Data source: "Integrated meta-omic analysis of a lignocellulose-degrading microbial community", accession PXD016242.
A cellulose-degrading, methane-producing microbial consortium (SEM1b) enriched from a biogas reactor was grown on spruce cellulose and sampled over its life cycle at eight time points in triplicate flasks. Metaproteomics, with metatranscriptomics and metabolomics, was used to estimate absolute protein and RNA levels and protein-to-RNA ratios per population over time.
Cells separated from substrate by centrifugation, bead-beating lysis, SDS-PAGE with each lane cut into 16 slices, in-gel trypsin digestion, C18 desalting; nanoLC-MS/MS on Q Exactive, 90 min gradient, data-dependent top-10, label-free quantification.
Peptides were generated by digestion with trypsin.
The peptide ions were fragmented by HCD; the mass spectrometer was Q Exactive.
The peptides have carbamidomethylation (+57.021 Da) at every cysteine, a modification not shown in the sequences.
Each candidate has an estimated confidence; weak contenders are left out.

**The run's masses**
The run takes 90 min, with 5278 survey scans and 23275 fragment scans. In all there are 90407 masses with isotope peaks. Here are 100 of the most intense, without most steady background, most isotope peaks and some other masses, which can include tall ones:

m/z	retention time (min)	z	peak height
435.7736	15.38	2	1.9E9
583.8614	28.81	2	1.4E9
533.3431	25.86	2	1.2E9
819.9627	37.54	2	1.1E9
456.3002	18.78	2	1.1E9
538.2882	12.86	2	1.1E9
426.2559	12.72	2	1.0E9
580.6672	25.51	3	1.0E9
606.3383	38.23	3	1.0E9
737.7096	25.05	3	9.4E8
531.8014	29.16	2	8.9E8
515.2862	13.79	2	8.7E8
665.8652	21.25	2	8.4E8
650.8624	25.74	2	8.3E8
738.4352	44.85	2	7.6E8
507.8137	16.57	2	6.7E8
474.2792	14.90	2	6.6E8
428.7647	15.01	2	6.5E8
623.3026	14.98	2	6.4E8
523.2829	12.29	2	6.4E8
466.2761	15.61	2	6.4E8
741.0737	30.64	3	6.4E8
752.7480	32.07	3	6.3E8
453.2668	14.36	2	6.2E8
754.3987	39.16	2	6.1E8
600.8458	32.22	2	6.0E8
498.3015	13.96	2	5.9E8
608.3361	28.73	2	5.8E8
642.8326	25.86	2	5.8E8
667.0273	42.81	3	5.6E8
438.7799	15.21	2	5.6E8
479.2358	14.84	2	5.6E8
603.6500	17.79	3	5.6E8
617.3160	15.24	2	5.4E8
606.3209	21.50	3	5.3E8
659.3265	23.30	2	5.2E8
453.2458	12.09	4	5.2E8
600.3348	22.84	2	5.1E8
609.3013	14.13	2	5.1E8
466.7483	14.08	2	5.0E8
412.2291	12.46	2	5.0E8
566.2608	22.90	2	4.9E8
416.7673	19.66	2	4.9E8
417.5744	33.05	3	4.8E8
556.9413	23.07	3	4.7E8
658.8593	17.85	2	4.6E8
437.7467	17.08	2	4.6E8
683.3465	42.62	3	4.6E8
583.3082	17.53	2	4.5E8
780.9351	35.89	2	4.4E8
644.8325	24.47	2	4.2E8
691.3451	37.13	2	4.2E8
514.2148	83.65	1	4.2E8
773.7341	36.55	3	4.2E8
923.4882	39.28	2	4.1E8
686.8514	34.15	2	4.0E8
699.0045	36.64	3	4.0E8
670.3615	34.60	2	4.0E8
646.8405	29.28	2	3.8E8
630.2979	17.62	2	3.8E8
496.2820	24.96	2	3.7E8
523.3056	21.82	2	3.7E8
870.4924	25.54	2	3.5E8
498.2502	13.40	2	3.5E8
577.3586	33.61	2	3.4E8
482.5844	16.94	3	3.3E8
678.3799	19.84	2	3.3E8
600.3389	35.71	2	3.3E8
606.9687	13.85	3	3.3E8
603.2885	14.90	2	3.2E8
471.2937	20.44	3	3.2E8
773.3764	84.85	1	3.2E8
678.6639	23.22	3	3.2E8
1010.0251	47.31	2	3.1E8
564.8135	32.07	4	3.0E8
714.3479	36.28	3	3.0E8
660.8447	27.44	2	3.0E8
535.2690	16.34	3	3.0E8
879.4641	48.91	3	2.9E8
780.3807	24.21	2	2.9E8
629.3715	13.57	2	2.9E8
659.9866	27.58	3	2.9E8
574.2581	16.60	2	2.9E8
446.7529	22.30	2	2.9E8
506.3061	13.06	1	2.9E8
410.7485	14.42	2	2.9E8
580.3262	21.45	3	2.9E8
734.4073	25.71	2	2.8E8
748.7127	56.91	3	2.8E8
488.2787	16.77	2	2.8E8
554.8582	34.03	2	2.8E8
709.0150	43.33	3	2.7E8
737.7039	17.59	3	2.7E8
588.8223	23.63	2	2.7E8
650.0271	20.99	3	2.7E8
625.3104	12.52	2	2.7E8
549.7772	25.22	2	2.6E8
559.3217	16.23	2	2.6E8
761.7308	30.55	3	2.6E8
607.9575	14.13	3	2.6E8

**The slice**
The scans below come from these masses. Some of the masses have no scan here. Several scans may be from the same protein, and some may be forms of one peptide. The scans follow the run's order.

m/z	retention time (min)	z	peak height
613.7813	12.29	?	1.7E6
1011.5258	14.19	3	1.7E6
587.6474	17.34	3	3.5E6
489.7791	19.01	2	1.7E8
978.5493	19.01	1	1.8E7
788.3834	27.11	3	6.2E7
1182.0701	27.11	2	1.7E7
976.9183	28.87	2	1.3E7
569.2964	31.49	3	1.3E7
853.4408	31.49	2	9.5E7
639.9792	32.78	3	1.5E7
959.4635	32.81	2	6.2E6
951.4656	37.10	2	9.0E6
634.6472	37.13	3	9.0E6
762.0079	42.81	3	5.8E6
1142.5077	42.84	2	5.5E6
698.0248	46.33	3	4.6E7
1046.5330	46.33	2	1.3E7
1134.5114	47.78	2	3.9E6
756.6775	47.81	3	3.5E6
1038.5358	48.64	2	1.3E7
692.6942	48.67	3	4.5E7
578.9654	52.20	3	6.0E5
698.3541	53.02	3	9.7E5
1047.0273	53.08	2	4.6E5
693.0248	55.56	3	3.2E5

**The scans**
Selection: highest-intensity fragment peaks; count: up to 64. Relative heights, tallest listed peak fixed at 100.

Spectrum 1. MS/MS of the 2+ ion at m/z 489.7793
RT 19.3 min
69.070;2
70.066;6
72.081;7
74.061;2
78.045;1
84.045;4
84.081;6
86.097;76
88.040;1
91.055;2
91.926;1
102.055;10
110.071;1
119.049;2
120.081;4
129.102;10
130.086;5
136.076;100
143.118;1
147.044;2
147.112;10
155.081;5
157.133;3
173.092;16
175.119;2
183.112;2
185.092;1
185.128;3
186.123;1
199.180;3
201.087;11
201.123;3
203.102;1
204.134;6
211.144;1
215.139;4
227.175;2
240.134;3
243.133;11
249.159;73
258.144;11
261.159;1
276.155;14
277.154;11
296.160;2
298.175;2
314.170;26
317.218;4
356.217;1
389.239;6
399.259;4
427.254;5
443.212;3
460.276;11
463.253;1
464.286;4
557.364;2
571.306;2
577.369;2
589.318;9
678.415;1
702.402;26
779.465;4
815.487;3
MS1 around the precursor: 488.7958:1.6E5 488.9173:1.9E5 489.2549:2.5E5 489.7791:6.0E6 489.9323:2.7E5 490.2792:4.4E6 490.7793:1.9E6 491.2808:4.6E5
What each peak is: y1 +K = 147.112, y2 +E = 276.155, y3 +I = 389.239, y4 +A = 460.276, y5 +E = 589.318, y6 +I = 702.402, y7 +I = 815.487, b2 +YI = 277.154, y1-18 = 129.102, y1-17 = 130.086, y2-18 = 258.144, y5-18 = 571.306, a2 = 249.159, AI-28 internal = 157.133, EA-28 internal = 173.092, AI internal = 185.128, II-28 internal = 199.180, EA internal = 201.087, IE-28 internal = 215.139, II internal = 227.175, IE internal = 243.133, IEA-18 internal = 296.160, IEA internal = 314.170, IIE internal = 356.217, IIEA internal = 427.254, EAIE internal = 443.212, immonium E-18 = 84.045, immonium K-17 = 84.081, immonium L/I = 86.097, immonium E = 102.055, immonium Y = 136.076
Sequence: YIIEAIEK
Probability correct: 0.99
Protein: Enolase (eno, F4LQU7, Tepidanaerobacter acetatoxydans)

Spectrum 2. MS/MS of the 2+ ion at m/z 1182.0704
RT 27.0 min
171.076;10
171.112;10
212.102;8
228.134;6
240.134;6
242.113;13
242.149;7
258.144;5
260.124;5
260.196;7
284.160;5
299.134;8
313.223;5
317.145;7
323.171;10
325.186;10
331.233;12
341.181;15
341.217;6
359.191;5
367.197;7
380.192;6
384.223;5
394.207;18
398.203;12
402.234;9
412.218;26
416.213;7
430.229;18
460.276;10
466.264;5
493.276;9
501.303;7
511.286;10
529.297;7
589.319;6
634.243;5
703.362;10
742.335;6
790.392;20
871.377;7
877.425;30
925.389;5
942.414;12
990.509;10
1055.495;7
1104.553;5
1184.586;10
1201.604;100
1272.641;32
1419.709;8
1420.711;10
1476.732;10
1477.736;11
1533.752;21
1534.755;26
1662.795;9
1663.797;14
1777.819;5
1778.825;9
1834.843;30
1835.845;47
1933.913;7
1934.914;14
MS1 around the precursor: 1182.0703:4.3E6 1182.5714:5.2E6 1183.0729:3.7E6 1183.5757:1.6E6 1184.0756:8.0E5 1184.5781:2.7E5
What each peak is: y2 +IK = 260.196, y3 +A = 331.233, y4 +E = 460.276, y5 +E = 589.319, y6 +N = 703.362, y7 +S = 790.392, y8 +S = 877.425, y9 +L = 990.509, y10 +N = 1104.553, y11 +P = 1201.604, y12 +A = 1272.641, y13 +F = 1419.709, y14 +G = 1476.732, y15 +G = 1533.752, y16 +E = 1662.795, y17 +D = 1777.819, y18 +G = 1834.843, y19 +V = 1933.913, b2 +GL = 171.112, b3 +S = 258.144, b4 +T = 359.191, b5 +A = 430.229, b6 +V = 529.297, y3-18 = 313.223, y11-17 = 1184.586, b3-18 = 240.134, b4-18 = 341.181, b5-18 = 412.218, b6-18 = 511.286, a5 = 402.234, a6 = 501.303, PN internal = 212.102, NL internal = 228.134, STA-18 internal = 242.113, STA internal = 260.124, PNL internal = 325.186, y13 iso1 = 1420.711, y14 iso1 = 1477.736, y15 iso1 = 1534.755, y16 iso1 = 1663.797, y17 iso1 = 1778.825, y18 iso1 = 1835.845, y19 iso1 = 1934.914
Sequence: GLSTAVGDEGGFAPNLSSNEEAIK
Probability correct: 0.99
Protein: Enolase (eno, F4LQU7, Tepidanaerobacter acetatoxydans)

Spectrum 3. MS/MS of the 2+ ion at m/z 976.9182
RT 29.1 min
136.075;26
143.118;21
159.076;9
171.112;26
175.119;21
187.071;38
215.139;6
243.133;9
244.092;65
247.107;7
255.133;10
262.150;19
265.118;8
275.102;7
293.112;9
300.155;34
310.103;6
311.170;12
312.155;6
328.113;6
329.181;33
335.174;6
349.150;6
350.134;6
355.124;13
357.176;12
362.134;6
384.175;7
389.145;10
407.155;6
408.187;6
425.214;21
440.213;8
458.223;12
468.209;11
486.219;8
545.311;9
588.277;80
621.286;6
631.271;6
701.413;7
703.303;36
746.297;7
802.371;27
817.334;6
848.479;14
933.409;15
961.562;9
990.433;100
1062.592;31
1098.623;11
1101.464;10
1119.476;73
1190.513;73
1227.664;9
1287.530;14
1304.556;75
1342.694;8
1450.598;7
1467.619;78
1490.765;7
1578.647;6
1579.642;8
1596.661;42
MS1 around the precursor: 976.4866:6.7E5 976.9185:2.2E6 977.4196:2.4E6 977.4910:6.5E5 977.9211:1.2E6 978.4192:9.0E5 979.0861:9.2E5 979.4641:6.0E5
What each peak is: no assignments
Sequence: not identified

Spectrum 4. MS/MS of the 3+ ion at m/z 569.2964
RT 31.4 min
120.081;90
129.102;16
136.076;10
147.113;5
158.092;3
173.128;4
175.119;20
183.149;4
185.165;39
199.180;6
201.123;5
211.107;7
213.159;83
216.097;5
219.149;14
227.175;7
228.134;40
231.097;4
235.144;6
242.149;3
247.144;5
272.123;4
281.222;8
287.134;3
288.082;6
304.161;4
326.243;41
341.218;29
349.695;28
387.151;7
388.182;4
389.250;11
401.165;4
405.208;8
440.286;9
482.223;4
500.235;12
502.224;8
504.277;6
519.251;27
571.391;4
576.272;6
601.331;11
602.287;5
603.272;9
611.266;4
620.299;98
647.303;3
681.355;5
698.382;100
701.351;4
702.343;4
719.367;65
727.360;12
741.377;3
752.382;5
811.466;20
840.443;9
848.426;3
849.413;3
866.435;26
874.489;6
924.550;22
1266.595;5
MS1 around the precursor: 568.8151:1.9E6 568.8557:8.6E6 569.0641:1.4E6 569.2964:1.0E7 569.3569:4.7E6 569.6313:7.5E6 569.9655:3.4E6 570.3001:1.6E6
What each peak is: y1 +R = 175.119, y2 +E = 304.161, y3 +T = 405.208, y4 +N = 519.251, y5 +T = 620.299, y6 +V = 719.367, y7 +F = 866.435, y11 = 1266.595, b2 +VQ = 228.134, b3 +L = 341.218, b4 +V = 440.286, b7 +GDD = 727.360, b8 +L = 840.443, y1-17 = 158.092, y2-17 = 287.134, y3-17 = 388.182, y4-17 = 502.224, y5-18 = 602.287, y5-17 = 603.272, y6-18 = 701.351, y6-17 = 702.343, y7-18 = 848.426, y7-17 = 849.413, b2-17 = 211.107, VT-28 internal = 173.128, LV-28 internal = 185.165, VT internal = 201.123, LV internal = 213.159, TN internal = 216.097, FV-28 internal = 219.149, TE internal = 231.097, QL internal = 242.149, FV internal = 247.144, VGD internal = 272.123, GDD internal = 288.082, VGDD internal = 387.151, GDDL internal = 401.165, immonium F = 120.081
Sequence: VQLVGDDLFVTNTER
Probability correct: 0.99
Protein: Enolase (eno, F4LQU7, Tepidanaerobacter acetatoxydans)

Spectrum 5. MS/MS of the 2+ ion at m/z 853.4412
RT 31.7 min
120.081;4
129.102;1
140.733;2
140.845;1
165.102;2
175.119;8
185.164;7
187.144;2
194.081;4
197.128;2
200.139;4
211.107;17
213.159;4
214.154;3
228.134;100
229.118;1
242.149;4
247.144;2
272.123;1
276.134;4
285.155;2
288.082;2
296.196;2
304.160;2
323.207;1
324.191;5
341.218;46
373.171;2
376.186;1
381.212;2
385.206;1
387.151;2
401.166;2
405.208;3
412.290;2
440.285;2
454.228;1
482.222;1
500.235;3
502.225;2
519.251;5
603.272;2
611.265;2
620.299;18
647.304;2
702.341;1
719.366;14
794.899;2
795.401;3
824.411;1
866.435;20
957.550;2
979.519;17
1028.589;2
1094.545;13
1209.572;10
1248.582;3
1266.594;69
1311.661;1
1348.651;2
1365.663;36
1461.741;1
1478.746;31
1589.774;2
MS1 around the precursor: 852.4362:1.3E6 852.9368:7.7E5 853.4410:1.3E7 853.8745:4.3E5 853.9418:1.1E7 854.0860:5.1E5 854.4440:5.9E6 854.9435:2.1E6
The same neutral mass as scan 4, at another charge and at about the same time. The peaks in common include that scan's y1, y2, y3, y4, y5, y6, y7 and y11.
What each peak is: y1 +R = 175.119, y2 +E = 304.160, y3 +T = 405.208, y4 +N = 519.251, y5 +T = 620.299, y6 +V = 719.366, y7 +F = 866.435, y8 +L = 979.519, y9 +D = 1094.545, y10 +D = 1209.572, y11 +G = 1266.594, y12 +V = 1365.663, y13 +L = 1478.746, b2 +VQ = 228.134, b3 +L = 341.218, b4 +V = 440.285, y4-17 = 502.225, y5-17 = 603.272, y6-17 = 702.341, y11-18 = 1248.582, y14-17 = 1589.774, y14-18^2 = 794.899, b2-17 = 211.107, b3-18 = 323.207, b3-17 = 324.191, a2 = 200.139, a4 = 412.290, LV-28 internal = 185.164, LV internal = 213.159, QL-28 internal = 214.154, DL internal = 229.118, QL internal = 242.149, FV internal = 247.144, VGD internal = 272.123, GDD internal = 288.082, DLF internal = 376.186, LVGD internal = 385.206, VGDD internal = 387.151, GDDL internal = 401.166, immonium F = 120.081, y14-18^2 iso1 = 795.401
Sequence: VQLVGDDLFVTNTER
Probability correct: 0.99
Protein: Enolase (eno, F4LQU7, Tepidanaerobacter acetatoxydans)

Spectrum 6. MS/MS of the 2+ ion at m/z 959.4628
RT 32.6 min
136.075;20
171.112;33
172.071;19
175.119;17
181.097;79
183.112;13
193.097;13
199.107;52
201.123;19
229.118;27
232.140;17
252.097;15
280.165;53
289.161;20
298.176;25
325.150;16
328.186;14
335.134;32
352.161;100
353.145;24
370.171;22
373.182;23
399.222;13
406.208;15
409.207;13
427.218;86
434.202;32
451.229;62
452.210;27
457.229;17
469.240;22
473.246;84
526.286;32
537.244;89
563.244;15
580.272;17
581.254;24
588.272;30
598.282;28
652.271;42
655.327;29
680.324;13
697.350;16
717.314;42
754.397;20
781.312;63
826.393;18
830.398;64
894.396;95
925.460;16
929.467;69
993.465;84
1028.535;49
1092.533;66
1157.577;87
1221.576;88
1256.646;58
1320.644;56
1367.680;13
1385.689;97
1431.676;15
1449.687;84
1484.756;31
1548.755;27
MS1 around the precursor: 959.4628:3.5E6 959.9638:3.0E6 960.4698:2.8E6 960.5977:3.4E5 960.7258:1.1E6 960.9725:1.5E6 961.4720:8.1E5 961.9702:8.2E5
What each peak is: y1 +R = 175.119, y2 +G = 232.140, y5 +GTM(ox) = 537.244, y6 +D = 652.271, y7 +E = 781.312, y8 +L = 894.396, y12 = 1320.644, y13 +E = 1449.687, y14 +V = 1548.755, b2 +GN = 172.071, b4 +PT = 370.171, b5 +V = 469.240, b6 +E = 598.282, y5-64 = 473.246, y6-64 = 588.272, y7-64 = 717.314, y8-64 = 830.398, y12-64 = 1256.646, y13-64 = 1385.689, y13-18 = 1431.676, y14-64 = 1484.756, b3-17 = 252.097, b4-18 = 352.161, b4-17 = 353.145, b5-18 = 451.229, b5-17 = 452.210, b6-18 = 580.272, b6-17 = 581.254, PTV-18 internal = 280.165, PTV internal = 298.176, PTVE internal = 427.218
Sequence: GNPTVEAE(me)VILEDGTM(ox)GR
Probability correct: 0.55
Next best: GNPTVEAE(me)IVLEDGTM(ox)GR (0.30)
These differ by one swap of neighbours.
Protein: Enolase (eno, F4LQU7, Tepidanaerobacter acetatoxydans), if the peptide is right

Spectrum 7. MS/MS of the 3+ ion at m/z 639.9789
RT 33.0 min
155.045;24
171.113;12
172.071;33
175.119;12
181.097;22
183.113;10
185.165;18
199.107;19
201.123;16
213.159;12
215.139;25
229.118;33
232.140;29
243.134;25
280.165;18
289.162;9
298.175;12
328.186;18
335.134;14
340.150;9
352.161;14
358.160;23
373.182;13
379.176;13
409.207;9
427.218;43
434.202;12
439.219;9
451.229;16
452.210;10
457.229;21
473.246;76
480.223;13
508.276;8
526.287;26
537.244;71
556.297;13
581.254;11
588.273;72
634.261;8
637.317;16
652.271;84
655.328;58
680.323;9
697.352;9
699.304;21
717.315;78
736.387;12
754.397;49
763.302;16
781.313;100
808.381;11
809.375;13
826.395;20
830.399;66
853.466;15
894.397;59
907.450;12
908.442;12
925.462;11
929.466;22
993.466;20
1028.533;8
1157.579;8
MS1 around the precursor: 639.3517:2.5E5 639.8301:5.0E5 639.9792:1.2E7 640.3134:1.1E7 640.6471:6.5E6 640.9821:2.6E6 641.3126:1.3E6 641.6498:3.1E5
What each peak is: y1 +R = 175.119, y2 +G = 232.140, y3 +M(ox) = 379.176, y4 +T = 480.223, y5 +G = 537.244, y6 +D = 652.271, y7 +E = 781.313, y8 +L = 894.397, y9 +V = 993.466, b2 +GN = 172.071, b9 = 925.462, y5-64 = 473.246, y6-64 = 588.273, y6-18 = 634.261, y7-64 = 717.315, y7-18 = 763.302, y8-64 = 830.399, y9-64 = 929.466, b2-17 = 155.045, b4-18 = 352.161, b5-18 = 451.229, b5-17 = 452.210, b6-17 = 581.254, b9-18 = 907.450, b9-17 = 908.442, PTV-18 internal = 280.165, PTV internal = 298.175, AE(me)I internal = 328.186, LED-18 internal = 340.150, LED internal = 358.160, PTVE internal = 427.218, EAE(me)I internal = 457.229
Sequence: GNPTVEAE(me)IVLEDGTM(ox)GR
Probability correct: 0.35
Next best: GNPTVEAE(me)VILEDGTM(ox)GR (0.30); GNPTVE(me)AEVILEDGTM(ox)GR (0.10)

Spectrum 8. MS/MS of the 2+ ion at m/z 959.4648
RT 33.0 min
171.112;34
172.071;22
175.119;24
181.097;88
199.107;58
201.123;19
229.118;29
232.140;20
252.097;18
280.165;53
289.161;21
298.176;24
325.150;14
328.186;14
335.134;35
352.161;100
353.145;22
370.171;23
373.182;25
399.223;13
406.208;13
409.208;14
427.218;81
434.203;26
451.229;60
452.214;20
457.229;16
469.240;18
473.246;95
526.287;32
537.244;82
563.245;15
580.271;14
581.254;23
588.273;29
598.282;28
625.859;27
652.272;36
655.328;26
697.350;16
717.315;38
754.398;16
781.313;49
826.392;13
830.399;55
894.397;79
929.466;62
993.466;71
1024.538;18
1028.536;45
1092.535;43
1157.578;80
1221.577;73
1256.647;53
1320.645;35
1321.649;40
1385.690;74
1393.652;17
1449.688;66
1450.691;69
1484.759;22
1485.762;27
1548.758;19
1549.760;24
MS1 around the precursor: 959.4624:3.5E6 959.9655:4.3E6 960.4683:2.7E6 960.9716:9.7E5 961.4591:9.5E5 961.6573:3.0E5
What each peak is: y1 +R = 175.119, y2 +G = 232.140, y5 +GTM(ox) = 537.244, y6 +D = 652.272, y7 +E = 781.313, y8 +L = 894.397, y12 = 1320.645, y13 +E = 1449.688, y14 +V = 1548.758, b2 +GN = 172.071, b4 +PT = 370.171, b5 +V = 469.240, b6 +E = 598.282, b10 = 1024.538, y5-64 = 473.246, y6-64 = 588.273, y7-64 = 717.315, y8-64 = 830.399, y12-64 = 1256.647, y13-64 = 1385.690, y14-64 = 1484.759, b3-17 = 252.097, b4-18 = 352.161, b4-17 = 353.145, b5-18 = 451.229, b5-17 = 452.214, b6-18 = 580.271, b6-17 = 581.254, PTV-18 internal = 280.165, PTV internal = 298.176, PTVE internal = 427.218, y12 iso1 = 1321.649, y13 iso1 = 1450.691, y14-64 iso1 = 1485.762, y14 iso1 = 1549.760
Sequence: GNPTVEAE(me)VILEDGTM(ox)GR
Probability correct: 0.80
Protein: Enolase (eno, F4LQU7, Tepidanaerobacter acetatoxydans), if the peptide is right

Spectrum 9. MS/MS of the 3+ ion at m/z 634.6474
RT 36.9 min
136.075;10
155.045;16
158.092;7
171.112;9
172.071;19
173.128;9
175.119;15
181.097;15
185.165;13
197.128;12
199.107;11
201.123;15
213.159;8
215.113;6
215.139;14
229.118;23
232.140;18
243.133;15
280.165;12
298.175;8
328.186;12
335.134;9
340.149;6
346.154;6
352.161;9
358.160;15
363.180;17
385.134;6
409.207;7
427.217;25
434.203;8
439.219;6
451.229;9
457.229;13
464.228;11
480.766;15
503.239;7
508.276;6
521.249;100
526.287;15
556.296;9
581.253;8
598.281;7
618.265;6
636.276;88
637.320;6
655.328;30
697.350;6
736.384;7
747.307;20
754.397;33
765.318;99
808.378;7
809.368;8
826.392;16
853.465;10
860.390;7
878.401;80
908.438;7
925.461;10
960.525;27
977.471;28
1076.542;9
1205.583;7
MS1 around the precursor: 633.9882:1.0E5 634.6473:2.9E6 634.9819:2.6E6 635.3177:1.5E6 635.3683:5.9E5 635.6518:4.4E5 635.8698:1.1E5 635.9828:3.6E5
What each peak is: y1 +R = 175.119, y2 +G = 232.140, y3 +M = 363.180, y4 +T = 464.228, y5 +G = 521.249, y6 +D = 636.276, y7 +E = 765.318, y8 +L = 878.401, b2 +GN = 172.071, b6 = 598.281, y1-17 = 158.092, y2-17 = 215.113, y3-17 = 346.154, y5-18 = 503.239, y6-18 = 618.265, y7-18 = 747.307, y8-18 = 860.390, b2-17 = 155.045, b4-18 = 352.161, b5-18 = 451.229, b6-17 = 581.253, PT-28 internal = 171.112, TV-28 internal = 173.128, PT-18 internal = 181.097, VI-28 internal = 185.165, PT internal = 199.107, TV internal = 201.123, VI internal = 213.159, E(me)V-28 internal = 215.139, VE internal = 229.118, E(me)V internal = 243.133, PTV-18 internal = 280.165, PTV internal = 298.175, LED-18 internal = 340.149, LED internal = 358.160, PTVE internal = 427.217
Sequence: GNPTVEAE(me)VILEDGTMGR
Probability correct: 0.70
Next best: GNPTVEAE(me)IVLEDGTMGR (0.15)
These differ by one swap of neighbours.
Protein: Enolase (eno, F4LQU7, Tepidanaerobacter acetatoxydans), if the peptide is right

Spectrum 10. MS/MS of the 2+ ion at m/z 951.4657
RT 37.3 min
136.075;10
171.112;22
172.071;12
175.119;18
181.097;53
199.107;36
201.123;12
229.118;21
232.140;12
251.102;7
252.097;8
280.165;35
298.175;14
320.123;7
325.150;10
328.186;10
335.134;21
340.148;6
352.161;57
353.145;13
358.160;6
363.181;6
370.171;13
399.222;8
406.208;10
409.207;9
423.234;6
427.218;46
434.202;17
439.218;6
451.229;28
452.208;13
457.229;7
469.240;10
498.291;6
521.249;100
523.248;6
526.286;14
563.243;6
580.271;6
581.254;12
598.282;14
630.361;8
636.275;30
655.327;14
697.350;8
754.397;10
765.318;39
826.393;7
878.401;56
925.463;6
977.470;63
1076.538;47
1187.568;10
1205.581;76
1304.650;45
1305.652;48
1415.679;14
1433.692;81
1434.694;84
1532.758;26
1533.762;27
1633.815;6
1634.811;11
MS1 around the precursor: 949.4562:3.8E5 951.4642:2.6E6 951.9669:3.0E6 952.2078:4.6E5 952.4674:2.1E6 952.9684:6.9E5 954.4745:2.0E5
What each peak is: y1 +R = 175.119, y2 +G = 232.140, y3 +M = 363.181, y5 +GT = 521.249, y6 +D = 636.275, y7 +E = 765.318, y8 +L = 878.401, y12 = 1304.650, y13 +E = 1433.692, y14 +V = 1532.758, y15 +T = 1633.815, b2 +GN = 172.071, b4 +PT = 370.171, b5 +V = 469.240, b6 +E = 598.282, y13-18 = 1415.679, b3-17 = 252.097, b4-18 = 352.161, b4-17 = 353.145, b5-18 = 451.229, b5-17 = 452.208, b6-18 = 580.271, b6-17 = 581.254, PT-28 internal = 171.112, PT-18 internal = 181.097, PT internal = 199.107, TV internal = 201.123, VE internal = 229.118, PTV-18 internal = 280.165, PTV internal = 298.175, LED-18 internal = 340.148, LED internal = 358.160, PTVE internal = 427.218, y12 iso1 = 1305.652, y13 iso1 = 1434.694, y14 iso1 = 1533.762, y15 iso1 = 1634.811
Sequence: GNPTVEAE(me)VILEDGTMGR
Probability correct: 0.70
Next best: GNPTVEAE(me)IVLEDGTMGR (0.15)
These differ by one swap of neighbours.
Protein: Enolase (eno, F4LQU7, Tepidanaerobacter acetatoxydans), if the peptide is right

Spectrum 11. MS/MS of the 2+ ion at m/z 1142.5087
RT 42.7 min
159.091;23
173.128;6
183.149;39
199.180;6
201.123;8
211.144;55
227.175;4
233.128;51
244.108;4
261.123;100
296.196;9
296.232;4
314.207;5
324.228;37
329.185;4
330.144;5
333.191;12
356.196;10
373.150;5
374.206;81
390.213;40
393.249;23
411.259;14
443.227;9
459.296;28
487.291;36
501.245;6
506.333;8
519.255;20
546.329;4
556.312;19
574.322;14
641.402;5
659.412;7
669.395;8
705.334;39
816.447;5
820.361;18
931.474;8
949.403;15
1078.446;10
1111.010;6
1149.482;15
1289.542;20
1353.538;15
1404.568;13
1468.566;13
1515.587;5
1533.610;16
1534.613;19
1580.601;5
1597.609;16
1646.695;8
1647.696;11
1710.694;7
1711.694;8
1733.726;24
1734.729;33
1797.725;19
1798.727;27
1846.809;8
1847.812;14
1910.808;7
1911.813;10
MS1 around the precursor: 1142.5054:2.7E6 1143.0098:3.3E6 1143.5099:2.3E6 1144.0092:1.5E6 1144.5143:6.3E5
What each peak is: y2 +WK = 333.191, y3 +G = 390.213, y4 +E = 519.255, y5 +W = 705.334, y6 +D = 820.361, y7 +E = 949.403, y8 +E = 1078.446, y9 +A = 1149.482, y11 +GM(ox) = 1353.538, y12 +D = 1468.566, y13 +E = 1597.609, y14 +I = 1710.694, y15 +S = 1797.725, y16 +I = 1910.808, b2 +YP = 261.123, b3 +I = 374.206, b4 +I = 487.291, b5 +S = 574.322, b7 +IE = 816.447, b8 +D = 931.474, y4-18 = 501.245, y11-64 = 1289.542, y12-64 = 1404.568, y13-64 = 1533.610, y14-64 = 1646.695, y15-64 = 1733.726, y16-64 = 1846.809, b3-18 = 356.196, b5-18 = 556.312, b6-18 = 669.395, a2 = 233.128, a4 = 459.296, a5 = 546.329, IS-28 internal = 173.128, PI-28 internal = 183.149, II-28 internal = 199.180, IS internal = 201.123, PI internal = 211.144, II internal = 227.175, GW internal = 244.108, IIS-18 internal = 296.196, IIS internal = 314.207, PII internal = 324.228, WEG internal = 373.150, PIIS internal = 411.259, immonium W = 159.091, y13-64 iso1 = 1534.613, y14-64 iso1 = 1647.696, y14 iso1 = 1711.694, y15-64 iso1 = 1734.729, y15 iso1 = 1798.727, y16-64 iso1 = 1847.812, y16 iso1 = 1911.813
Sequence: YPIISIEDGM(ox)AEEDWEGWK
Probability correct: 0.99
Protein: Enolase (eno, F4LQU7, Tepidanaerobacter acetatoxydans)

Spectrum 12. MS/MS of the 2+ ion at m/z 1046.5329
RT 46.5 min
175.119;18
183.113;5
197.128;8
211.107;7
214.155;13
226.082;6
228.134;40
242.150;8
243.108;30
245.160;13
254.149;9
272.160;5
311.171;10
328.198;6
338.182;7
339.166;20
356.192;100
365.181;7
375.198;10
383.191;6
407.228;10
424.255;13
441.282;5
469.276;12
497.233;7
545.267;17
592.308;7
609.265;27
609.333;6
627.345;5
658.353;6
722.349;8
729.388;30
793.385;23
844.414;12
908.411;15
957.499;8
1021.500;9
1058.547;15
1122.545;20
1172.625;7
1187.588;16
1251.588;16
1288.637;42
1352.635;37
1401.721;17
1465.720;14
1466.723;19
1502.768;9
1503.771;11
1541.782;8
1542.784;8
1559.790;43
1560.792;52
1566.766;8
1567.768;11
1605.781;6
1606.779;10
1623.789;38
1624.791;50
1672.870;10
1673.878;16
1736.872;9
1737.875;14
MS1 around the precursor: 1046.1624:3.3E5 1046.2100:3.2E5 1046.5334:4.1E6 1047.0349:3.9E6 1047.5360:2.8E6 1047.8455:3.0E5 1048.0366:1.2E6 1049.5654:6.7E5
What each peak is: y1 +R = 175.119, y3 +AE = 375.198, y5 +SM(ox) = 609.265, y6 +I = 722.349, y7 +A = 793.385, y8 +D = 908.411, y9 +L = 1021.500, y10 +T = 1122.545, y11 +E = 1251.588, y12 +T = 1352.635, y13 +L = 1465.720, y14 +T = 1566.766, y15 +G = 1623.789, y16 +I = 1736.872, b2 +LN = 228.134, b3 +Q = 356.192, b4 +I = 469.276, b6 +GT = 627.345, y5-64 = 545.267, y6-64 = 658.353, y7-64 = 729.388, y8-64 = 844.414, y9-64 = 957.499, y10-64 = 1058.547, y11-64 = 1187.588, y12-64 = 1288.637, y13-64 = 1401.721, y14-64 = 1502.768, y15-64 = 1559.790, y15-18 = 1605.781, y16-64 = 1672.870, b2-17 = 211.107, b3-18 = 338.182, b3-17 = 339.166, b6-18 = 609.333, a3 = 328.198, a4 = 441.282, QI-28 internal = 214.155, QI internal = 242.150, NQ internal = 243.108, IGT-18 internal = 254.149, IGT internal = 272.160, y13 iso1 = 1466.723, y14-64 iso1 = 1503.771, y15-64 iso1 = 1560.792, y14 iso1 = 1567.768, y15-18 iso1 = 1606.779, y15 iso1 = 1624.791, y16-64 iso1 = 1673.878, y16 iso1 = 1737.875
Sequence: LNQIGTLTETLDAISM(ox)AER
Probability correct: 0.99
Protein: Enolase (eno, F4LQU7, Tepidanaerobacter acetatoxydans)

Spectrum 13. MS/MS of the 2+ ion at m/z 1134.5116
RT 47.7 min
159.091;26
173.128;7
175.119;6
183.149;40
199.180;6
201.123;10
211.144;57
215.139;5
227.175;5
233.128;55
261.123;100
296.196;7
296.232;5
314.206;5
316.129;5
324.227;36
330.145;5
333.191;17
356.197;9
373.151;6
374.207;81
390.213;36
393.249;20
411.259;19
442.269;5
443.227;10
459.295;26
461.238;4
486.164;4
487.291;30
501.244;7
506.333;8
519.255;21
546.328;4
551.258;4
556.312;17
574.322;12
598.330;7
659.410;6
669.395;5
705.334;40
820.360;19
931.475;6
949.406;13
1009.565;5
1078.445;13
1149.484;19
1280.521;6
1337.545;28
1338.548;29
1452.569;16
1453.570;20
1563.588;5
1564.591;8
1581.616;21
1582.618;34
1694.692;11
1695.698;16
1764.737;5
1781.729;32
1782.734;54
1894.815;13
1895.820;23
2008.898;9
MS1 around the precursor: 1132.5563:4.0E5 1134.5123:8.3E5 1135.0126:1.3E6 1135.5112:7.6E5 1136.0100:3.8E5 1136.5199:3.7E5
Relative to scan 11, this peptide measures about 15.99 Da lighter. Recurring here: scan 11's y2, y3, y4, y5, y6, y7, y8 and y9. Moved by the same mass: scan 11's y11 to 1337.545, y12 to 1452.569, y13 to 1581.616, y14 to 1694.692, y15 to 1781.729.
What each peak is: y2 +WK = 333.191, y3 +G = 390.213, y4 +E = 519.255, y5 +W = 705.334, y6 +D = 820.360, y7 +E = 949.406, y8 +E = 1078.445, y9 +A = 1149.484, y10 +M = 1280.521, y11 +G = 1337.545, y12 +D = 1452.569, y13 +E = 1581.616, y14 +I = 1694.692, y15 +S = 1781.729, y16 +I = 1894.815, b2 +YP = 261.123, b3 +I = 374.207, b4 +I = 487.291, b5 +S = 574.322, b8 +IED = 931.475, y4-18 = 501.244, y13-17 = 1564.591, b3-18 = 356.197, b5-18 = 556.312, b6-18 = 669.395, a2 = 233.128, a4 = 459.295, a5 = 546.328, IS-28 internal = 173.128, PI-28 internal = 183.149, II-28 internal = 199.180, IS internal = 201.123, PI internal = 211.144, II internal = 227.175, IIS-18 internal = 296.196, IIS internal = 314.206, WE internal = 316.129, PII internal = 324.227, WEG internal = 373.151, PIIS internal = 411.259, immonium W = 159.091, y11 iso1 = 1338.548, y12 iso1 = 1453.570, y13 iso1 = 1582.618, y14 iso1 = 1695.698, y15 iso1 = 1782.734, y16 iso1 = 1895.820
Sequence: YPIISIEDGMAEEDWEGWK
Probability correct: 0.99
Protein: Enolase (eno, F4LQU7, Tepidanaerobacter acetatoxydans)

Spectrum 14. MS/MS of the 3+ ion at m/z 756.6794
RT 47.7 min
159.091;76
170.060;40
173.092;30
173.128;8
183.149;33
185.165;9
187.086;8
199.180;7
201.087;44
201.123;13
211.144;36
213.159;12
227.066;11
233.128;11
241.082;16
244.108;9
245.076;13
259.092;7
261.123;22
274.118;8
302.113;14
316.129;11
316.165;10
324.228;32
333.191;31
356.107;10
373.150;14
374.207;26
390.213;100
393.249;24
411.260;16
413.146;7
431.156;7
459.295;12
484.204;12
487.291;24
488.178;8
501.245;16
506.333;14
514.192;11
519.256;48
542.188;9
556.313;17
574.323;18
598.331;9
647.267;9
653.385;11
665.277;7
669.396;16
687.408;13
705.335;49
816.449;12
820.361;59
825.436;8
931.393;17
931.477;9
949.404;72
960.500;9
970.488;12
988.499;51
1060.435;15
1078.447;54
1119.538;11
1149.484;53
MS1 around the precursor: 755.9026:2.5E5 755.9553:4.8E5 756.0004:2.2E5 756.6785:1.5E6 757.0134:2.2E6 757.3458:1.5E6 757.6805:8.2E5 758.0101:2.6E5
The same neutral mass as scan 13, at another charge and at about the same time. The peaks in common include scan 13's y2, y3, y4, y5, y6, y7, y8 and y9.
What each peak is: y2 +WK = 333.191, y3 +G = 390.213, y4 +E = 519.256, y5 +W = 705.335, y6 +D = 820.361, y7 +E = 949.404, y8 +E = 1078.447, y9 +A = 1149.484, b2 +YP = 261.123, b3 +I = 374.207, b4 +I = 487.291, b5 +S = 574.323, b6 +I = 687.408, b7 +E = 816.449, b8 +D = 931.477, b9 +G = 988.499, b10 +M = 1119.538, y2-17 = 316.165, y4-18 = 501.245, y7-18 = 931.393, y8-18 = 1060.435, b5-18 = 556.313, b6-18 = 669.396, b9-18 = 970.488, a2 = 233.128, a4 = 459.295, a9 = 960.500, AE-28 internal = 173.092, IS-28 internal = 173.128, PI-28 internal = 183.149, AE internal = 201.087, IS internal = 201.123, PI internal = 211.144, ED-18 internal = 227.066, EE-18 internal = 241.082, GW internal = 244.108, ED internal = 245.076, EE internal = 259.092, DW-28 internal = 274.118, DW internal = 302.113, WE internal = 316.129, PII internal = 324.228, WEG internal = 373.150, PIIS internal = 411.260, EDW-18 internal = 413.146, EDW internal = 431.156, DWEG internal = 488.178, PIISIE internal = 653.385, immonium W = 159.091
Sequence: YPIISIEDGMAEEDWEGWK
Probability correct: 0.98
Protein: Enolase (eno, F4LQU7, Tepidanaerobacter acetatoxydans)

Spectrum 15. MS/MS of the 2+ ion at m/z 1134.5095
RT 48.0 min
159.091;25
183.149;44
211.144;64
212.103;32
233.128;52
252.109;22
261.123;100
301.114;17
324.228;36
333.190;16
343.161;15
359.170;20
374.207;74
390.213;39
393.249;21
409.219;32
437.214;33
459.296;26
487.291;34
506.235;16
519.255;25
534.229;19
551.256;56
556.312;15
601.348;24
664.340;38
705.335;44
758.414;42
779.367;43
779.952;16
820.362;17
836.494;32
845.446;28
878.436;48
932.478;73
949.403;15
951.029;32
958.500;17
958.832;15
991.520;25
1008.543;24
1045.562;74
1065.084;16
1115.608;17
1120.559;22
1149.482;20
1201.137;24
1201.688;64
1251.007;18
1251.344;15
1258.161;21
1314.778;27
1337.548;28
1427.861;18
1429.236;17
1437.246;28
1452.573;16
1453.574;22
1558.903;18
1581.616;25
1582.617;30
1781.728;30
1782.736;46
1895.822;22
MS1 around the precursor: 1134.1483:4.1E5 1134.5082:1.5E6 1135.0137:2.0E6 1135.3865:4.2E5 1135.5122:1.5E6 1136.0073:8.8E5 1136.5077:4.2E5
Same precursor as scan 13 and at about the same time. The peaks in common include that scan's y5, y6, y7, y9, y11, y12, y13 and y15.
What each peak is: y2 +WK = 333.190, y3 +G = 390.213, y4 +E = 519.255, y5 +W = 705.335, y6 +D = 820.362, y7 +E = 949.403, y9 +AE = 1149.482, y11 +GM = 1337.548, y12 +D = 1452.573, y13 +E = 1581.616, y15 +SI = 1781.728, b2 +YP = 261.123, b3 +I = 374.207, b4 +I = 487.291, b5-18 = 556.312, a2 = 233.128, a4 = 459.296, PII internal = 324.228, immonium W = 159.091, y12 iso1 = 1453.574, y13 iso1 = 1582.617, y15 iso1 = 1782.736
Sequence: YPIISIEDGMAEEDWEGWK
Probability correct: 0.99
Protein: Enolase (eno, F4LQU7, Tepidanaerobacter acetatoxydans)

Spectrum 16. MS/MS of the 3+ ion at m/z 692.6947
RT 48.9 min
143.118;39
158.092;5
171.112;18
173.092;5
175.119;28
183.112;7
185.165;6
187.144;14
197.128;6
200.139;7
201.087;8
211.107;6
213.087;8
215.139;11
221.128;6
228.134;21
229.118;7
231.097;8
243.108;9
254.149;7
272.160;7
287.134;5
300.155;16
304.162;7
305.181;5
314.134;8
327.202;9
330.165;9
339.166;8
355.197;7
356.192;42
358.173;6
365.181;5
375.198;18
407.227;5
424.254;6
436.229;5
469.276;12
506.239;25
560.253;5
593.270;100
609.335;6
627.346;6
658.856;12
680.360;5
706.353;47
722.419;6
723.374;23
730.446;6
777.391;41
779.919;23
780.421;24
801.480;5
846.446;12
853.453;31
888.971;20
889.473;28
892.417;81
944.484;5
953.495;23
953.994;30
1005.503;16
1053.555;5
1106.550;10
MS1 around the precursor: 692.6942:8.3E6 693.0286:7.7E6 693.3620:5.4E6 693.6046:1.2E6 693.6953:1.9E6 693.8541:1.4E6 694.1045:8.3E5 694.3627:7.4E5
Relative to scan 12, this peptide measures about 15.99 Da lighter. Shared peaks include scan 12's b2, b3, b4, b6, y1 and y3. Moved by the same mass: that scan's y5 to 593.270, y6 to 706.353, y7 to 777.391, y8 to 892.417, y9 to 1005.503.
What each peak is: y1 +R = 175.119, y2 +E = 304.162, y3 +A = 375.198, y4 +M = 506.239, y5 +S = 593.270, y6 +I = 706.353, y7 +A = 777.391, y8 +D = 892.417, y9 +L = 1005.503, y10 +T = 1106.550, b2 +LN = 228.134, b3 +Q = 356.192, b4 +I = 469.276, b6 +GT = 627.346, y1-17 = 158.092, y2-17 = 287.134, y3-17 = 358.173, b2-17 = 211.107, b3-17 = 339.166, b6-18 = 609.335, b7-18 = 722.419, b9-17 = 953.495, b10-18 = 1053.555, a2 = 200.139, IG-28 internal = 143.118, IG internal = 171.112, AE-28 internal = 173.092, TL-28 internal = 187.144, TL-18 internal = 197.128, AE internal = 201.087, TE-18 internal = 213.087, TL internal = 215.139, LD internal = 229.118, TE internal = 231.097, NQ internal = 243.108, IGT-18 internal = 254.149, IGT internal = 272.160, LDA internal = 300.155, TLD internal = 330.165
Sequence: LNQIGTLTETLDAISMAER
Probability correct: 0.99
Protein: Enolase (eno, F4LQU7, Tepidanaerobacter acetatoxydans)

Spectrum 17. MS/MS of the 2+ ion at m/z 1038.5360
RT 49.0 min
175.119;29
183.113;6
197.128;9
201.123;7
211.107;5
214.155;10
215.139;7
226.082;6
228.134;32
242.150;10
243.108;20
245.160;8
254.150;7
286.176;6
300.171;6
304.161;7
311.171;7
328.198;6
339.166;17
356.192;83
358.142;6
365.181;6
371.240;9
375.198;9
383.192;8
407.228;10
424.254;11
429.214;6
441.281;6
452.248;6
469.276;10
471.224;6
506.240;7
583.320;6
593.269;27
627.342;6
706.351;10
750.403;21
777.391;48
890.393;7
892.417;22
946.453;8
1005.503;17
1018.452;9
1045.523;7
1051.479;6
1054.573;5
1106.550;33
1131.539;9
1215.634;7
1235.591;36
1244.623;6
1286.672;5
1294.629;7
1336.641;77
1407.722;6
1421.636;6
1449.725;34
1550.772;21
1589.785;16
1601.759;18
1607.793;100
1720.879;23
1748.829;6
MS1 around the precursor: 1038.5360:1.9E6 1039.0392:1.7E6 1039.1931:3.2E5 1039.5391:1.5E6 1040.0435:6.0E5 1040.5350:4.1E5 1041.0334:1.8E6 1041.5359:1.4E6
Same neutral mass as scan 16, at another charge and at about the same time. Recurring here: scan 16's y3, y4, y5, y6, y7, y8, y9 and y10.
What each peak is: y1 +R = 175.119, y2 +E = 304.161, y3 +A = 375.198, y4 +M = 506.240, y5 +S = 593.269, y6 +I = 706.351, y7 +A = 777.391, y8 +D = 892.417, y9 +L = 1005.503, y10 +T = 1106.550, y11 +E = 1235.591, y12 +T = 1336.641, y13 +L = 1449.725, y14 +T = 1550.772, y15 +G = 1607.793, y16 +I = 1720.879, b2 +LN = 228.134, b3 +Q = 356.192, b4 +I = 469.276, b6 +GT = 627.342, y15-18 = 1589.785, b2-17 = 211.107, b3-17 = 339.166, b4-17 = 452.248, a3 = 328.198, a4 = 441.281, IS-18 internal = 183.113, TL-18 internal = 197.128, IS internal = 201.123, QI-28 internal = 214.155, TL internal = 215.139, QI internal = 242.150, NQ internal = 243.108
Sequence: LNQIGTLTETLDAISMAER
Probability correct: 0.99
Protein: Enolase (eno, F4LQU7, Tepidanaerobacter acetatoxydans)

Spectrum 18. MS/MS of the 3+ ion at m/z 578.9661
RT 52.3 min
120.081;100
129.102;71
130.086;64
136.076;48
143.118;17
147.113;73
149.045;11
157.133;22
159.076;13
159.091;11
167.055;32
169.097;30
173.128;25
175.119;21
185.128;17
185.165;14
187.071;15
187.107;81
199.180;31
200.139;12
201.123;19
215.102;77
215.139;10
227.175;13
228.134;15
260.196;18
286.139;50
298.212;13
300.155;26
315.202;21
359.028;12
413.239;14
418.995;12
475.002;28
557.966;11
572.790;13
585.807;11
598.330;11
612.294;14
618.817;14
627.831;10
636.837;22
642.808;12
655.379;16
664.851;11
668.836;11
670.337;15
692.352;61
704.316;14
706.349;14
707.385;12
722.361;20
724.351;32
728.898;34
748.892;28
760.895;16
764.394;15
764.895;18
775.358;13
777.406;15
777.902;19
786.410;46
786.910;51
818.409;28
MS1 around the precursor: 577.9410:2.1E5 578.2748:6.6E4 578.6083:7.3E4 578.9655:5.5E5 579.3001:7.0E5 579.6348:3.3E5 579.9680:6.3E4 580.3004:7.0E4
What each peak is: no assignments
Sequence: unassigned

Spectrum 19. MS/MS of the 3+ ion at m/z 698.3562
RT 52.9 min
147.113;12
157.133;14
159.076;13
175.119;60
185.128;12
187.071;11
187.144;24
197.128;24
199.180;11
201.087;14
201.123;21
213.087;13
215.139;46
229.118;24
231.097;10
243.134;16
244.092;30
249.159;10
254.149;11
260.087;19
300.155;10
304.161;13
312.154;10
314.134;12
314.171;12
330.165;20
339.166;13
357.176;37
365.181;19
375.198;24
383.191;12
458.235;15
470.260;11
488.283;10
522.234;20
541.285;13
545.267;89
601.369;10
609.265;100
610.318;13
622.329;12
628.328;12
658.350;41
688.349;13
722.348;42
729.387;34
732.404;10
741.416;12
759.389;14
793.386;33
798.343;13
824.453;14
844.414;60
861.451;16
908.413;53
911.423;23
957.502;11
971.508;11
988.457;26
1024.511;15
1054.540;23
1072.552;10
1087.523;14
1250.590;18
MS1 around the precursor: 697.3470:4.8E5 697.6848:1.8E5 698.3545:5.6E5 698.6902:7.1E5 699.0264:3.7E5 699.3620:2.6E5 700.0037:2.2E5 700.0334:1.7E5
Compared with scan 12, the neutral mass is about 1.00 Da heavier. Shared peaks include that scan's y1, y3, y5, y6, y7 and y8. Shifted by that mass: scan 12's b4 to 470.260, b6 to 628.328.
What each peak is: y1 +R = 175.119, y2 +E = 304.161, y3 +A = 375.198, y4 +M(ox) = 522.234, y5 +S = 609.265, y6 +I = 722.348, y7 +A = 793.386, y8 +D = 908.413, b2 +LN(deam) = 229.118, b3 +Q = 357.176, b4 +I = 470.260, b6 +GT = 628.328, b7 +L = 741.416, b9 +TE = 971.508, b10 +T = 1072.552, y4-64 = 458.235, y5-64 = 545.267, y6-64 = 658.350, y7-64 = 729.387, y8-64 = 844.414, y9-64 = 957.502, b3-18 = 339.166, b6-18 = 610.318, b8-18 = 824.453, b10-18 = 1054.540, a2 = 201.123, LDA internal = 300.155, TLD-18 internal = 312.154, TLD internal = 330.165
Sequence: LN(deam)QIGTLTETLDAISM(ox)AER
Probability correct: 0.95
Protein: Enolase (eno, F4LQU7, Tepidanaerobacter acetatoxydans)

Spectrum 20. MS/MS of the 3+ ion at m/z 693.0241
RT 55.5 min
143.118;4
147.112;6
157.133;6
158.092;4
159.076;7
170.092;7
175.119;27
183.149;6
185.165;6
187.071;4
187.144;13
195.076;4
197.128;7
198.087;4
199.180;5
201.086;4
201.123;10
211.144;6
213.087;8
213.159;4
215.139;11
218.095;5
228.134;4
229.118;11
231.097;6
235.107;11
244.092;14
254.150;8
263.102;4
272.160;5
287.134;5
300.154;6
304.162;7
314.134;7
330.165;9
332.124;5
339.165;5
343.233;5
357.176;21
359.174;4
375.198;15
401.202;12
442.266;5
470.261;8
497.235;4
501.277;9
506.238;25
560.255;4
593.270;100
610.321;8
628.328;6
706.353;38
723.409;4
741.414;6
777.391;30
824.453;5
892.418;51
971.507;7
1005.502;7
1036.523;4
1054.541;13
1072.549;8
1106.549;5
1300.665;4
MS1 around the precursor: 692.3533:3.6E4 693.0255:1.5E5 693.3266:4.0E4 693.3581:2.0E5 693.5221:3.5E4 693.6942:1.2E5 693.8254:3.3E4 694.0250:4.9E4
Compared with scan 16, this peptide measures about 0.99 Da heavier. The peaks in common include that scan's y3, y4, y5, y6, y7, y8, y9 and y10. Shifted by that mass: that scan's b2 to 229.118, b3 to 357.176, b4 to 470.261, b6 to 628.328.
What each peak is: y1 +R = 175.119, y2 +E = 304.162, y3 +A = 375.198, y4 +M = 506.238, y5 +S = 593.270, y6 +I = 706.353, y7 +A = 777.391, y8 +D = 892.418, y9 +L = 1005.502, y10 +T = 1106.549, b2 +LN(deam) = 229.118, b3 +Q = 357.176, b4 +I = 470.261, b6 +GT = 628.328, b7 +L = 741.414, b9 +TE = 971.507, b10 +T = 1072.549, b12 +LD = 1300.665, y1-17 = 158.092, y2-17 = 287.134, b3-18 = 339.165, b6-18 = 610.321, b7-18 = 723.409, b8-18 = 824.453, b10-18 = 1054.541, a2 = 201.123, a4 = 442.266, GT internal = 159.076, DA internal = 187.071, TL-28 internal = 187.144, TL-18 internal = 197.128, AE internal = 201.086, TE-18 internal = 213.087, TL internal = 215.139, TE internal = 231.097, N(deam)Q internal = 244.092, IGT-18 internal = 254.150, IGT internal = 272.160, LDA internal = 300.154, TLD internal = 330.165, MAE internal = 332.124, TLDA internal = 401.202
Sequence: LN(deam)QIGTLTETLDAISMAER
Probability correct: 0.75
Next best: LNQ(deam)IGTLTETLDAISMAER (0.20)
Localization is not certain.
Protein: Enolase (eno, F4LQU7, Tepidanaerobacter acetatoxydans)

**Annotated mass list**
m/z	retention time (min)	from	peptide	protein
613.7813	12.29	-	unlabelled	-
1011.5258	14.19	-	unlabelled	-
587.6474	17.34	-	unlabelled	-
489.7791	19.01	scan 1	YIIEAIEK	eno
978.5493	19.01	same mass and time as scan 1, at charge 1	YIIEAIEK	eno
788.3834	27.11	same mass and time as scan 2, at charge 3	GLSTAVGDEGGFAPNLSSNEEAIK	eno
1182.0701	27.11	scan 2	GLSTAVGDEGGFAPNLSSNEEAIK	eno
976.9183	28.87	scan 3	unlabelled	-
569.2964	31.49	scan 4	VQLVGDDLFVTNTER	eno
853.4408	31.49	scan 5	VQLVGDDLFVTNTER	eno
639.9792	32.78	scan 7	GNPTVEAE(me)IVLEDGTM(ox)GR (only a guess)	-
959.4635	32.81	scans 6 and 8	GNPTVEAE(me)VILEDGTM(ox)GR (uncertain)	eno, if the peptide is right
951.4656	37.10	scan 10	GNPTVEAE(me)VILEDGTMGR (uncertain)	eno, if the peptide is right
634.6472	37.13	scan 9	GNPTVEAE(me)VILEDGTMGR (uncertain)	eno, if the peptide is right
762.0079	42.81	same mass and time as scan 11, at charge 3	YPIISIEDGM(ox)AEEDWEGWK	eno
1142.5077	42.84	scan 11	YPIISIEDGM(ox)AEEDWEGWK	eno
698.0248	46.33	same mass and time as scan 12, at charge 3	LNQIGTLTETLDAISM(ox)AER	eno
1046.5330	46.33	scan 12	LNQIGTLTETLDAISM(ox)AER	eno
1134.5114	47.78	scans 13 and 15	YPIISIEDGMAEEDWEGWK	eno
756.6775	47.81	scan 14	YPIISIEDGMAEEDWEGWK	eno
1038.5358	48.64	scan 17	LNQIGTLTETLDAISMAER	eno
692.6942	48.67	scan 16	LNQIGTLTETLDAISMAER	eno
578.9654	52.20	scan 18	unlabelled	-
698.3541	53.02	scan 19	LN(deam)QIGTLTETLDAISM(ox)AER	eno
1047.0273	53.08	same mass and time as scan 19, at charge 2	LN(deam)QIGTLTETLDAISM(ox)AER	eno
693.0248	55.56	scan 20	LN(deam)QIGTLTETLDAISMAER (site uncertain)	eno

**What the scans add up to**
- Scans 1, 2, 4, 5, 11, 12, 13, 14, 15, 16, 17, 19 and 20: 5 peptides of Enolase (eno, F4LQU7, Tepidanaerobacter acetatoxydans). These scans cover residues 197-228, 279-297, 307-321 and 338-356 of its 428 residues. Scans 6, 8, 9 and 10 may belong here too.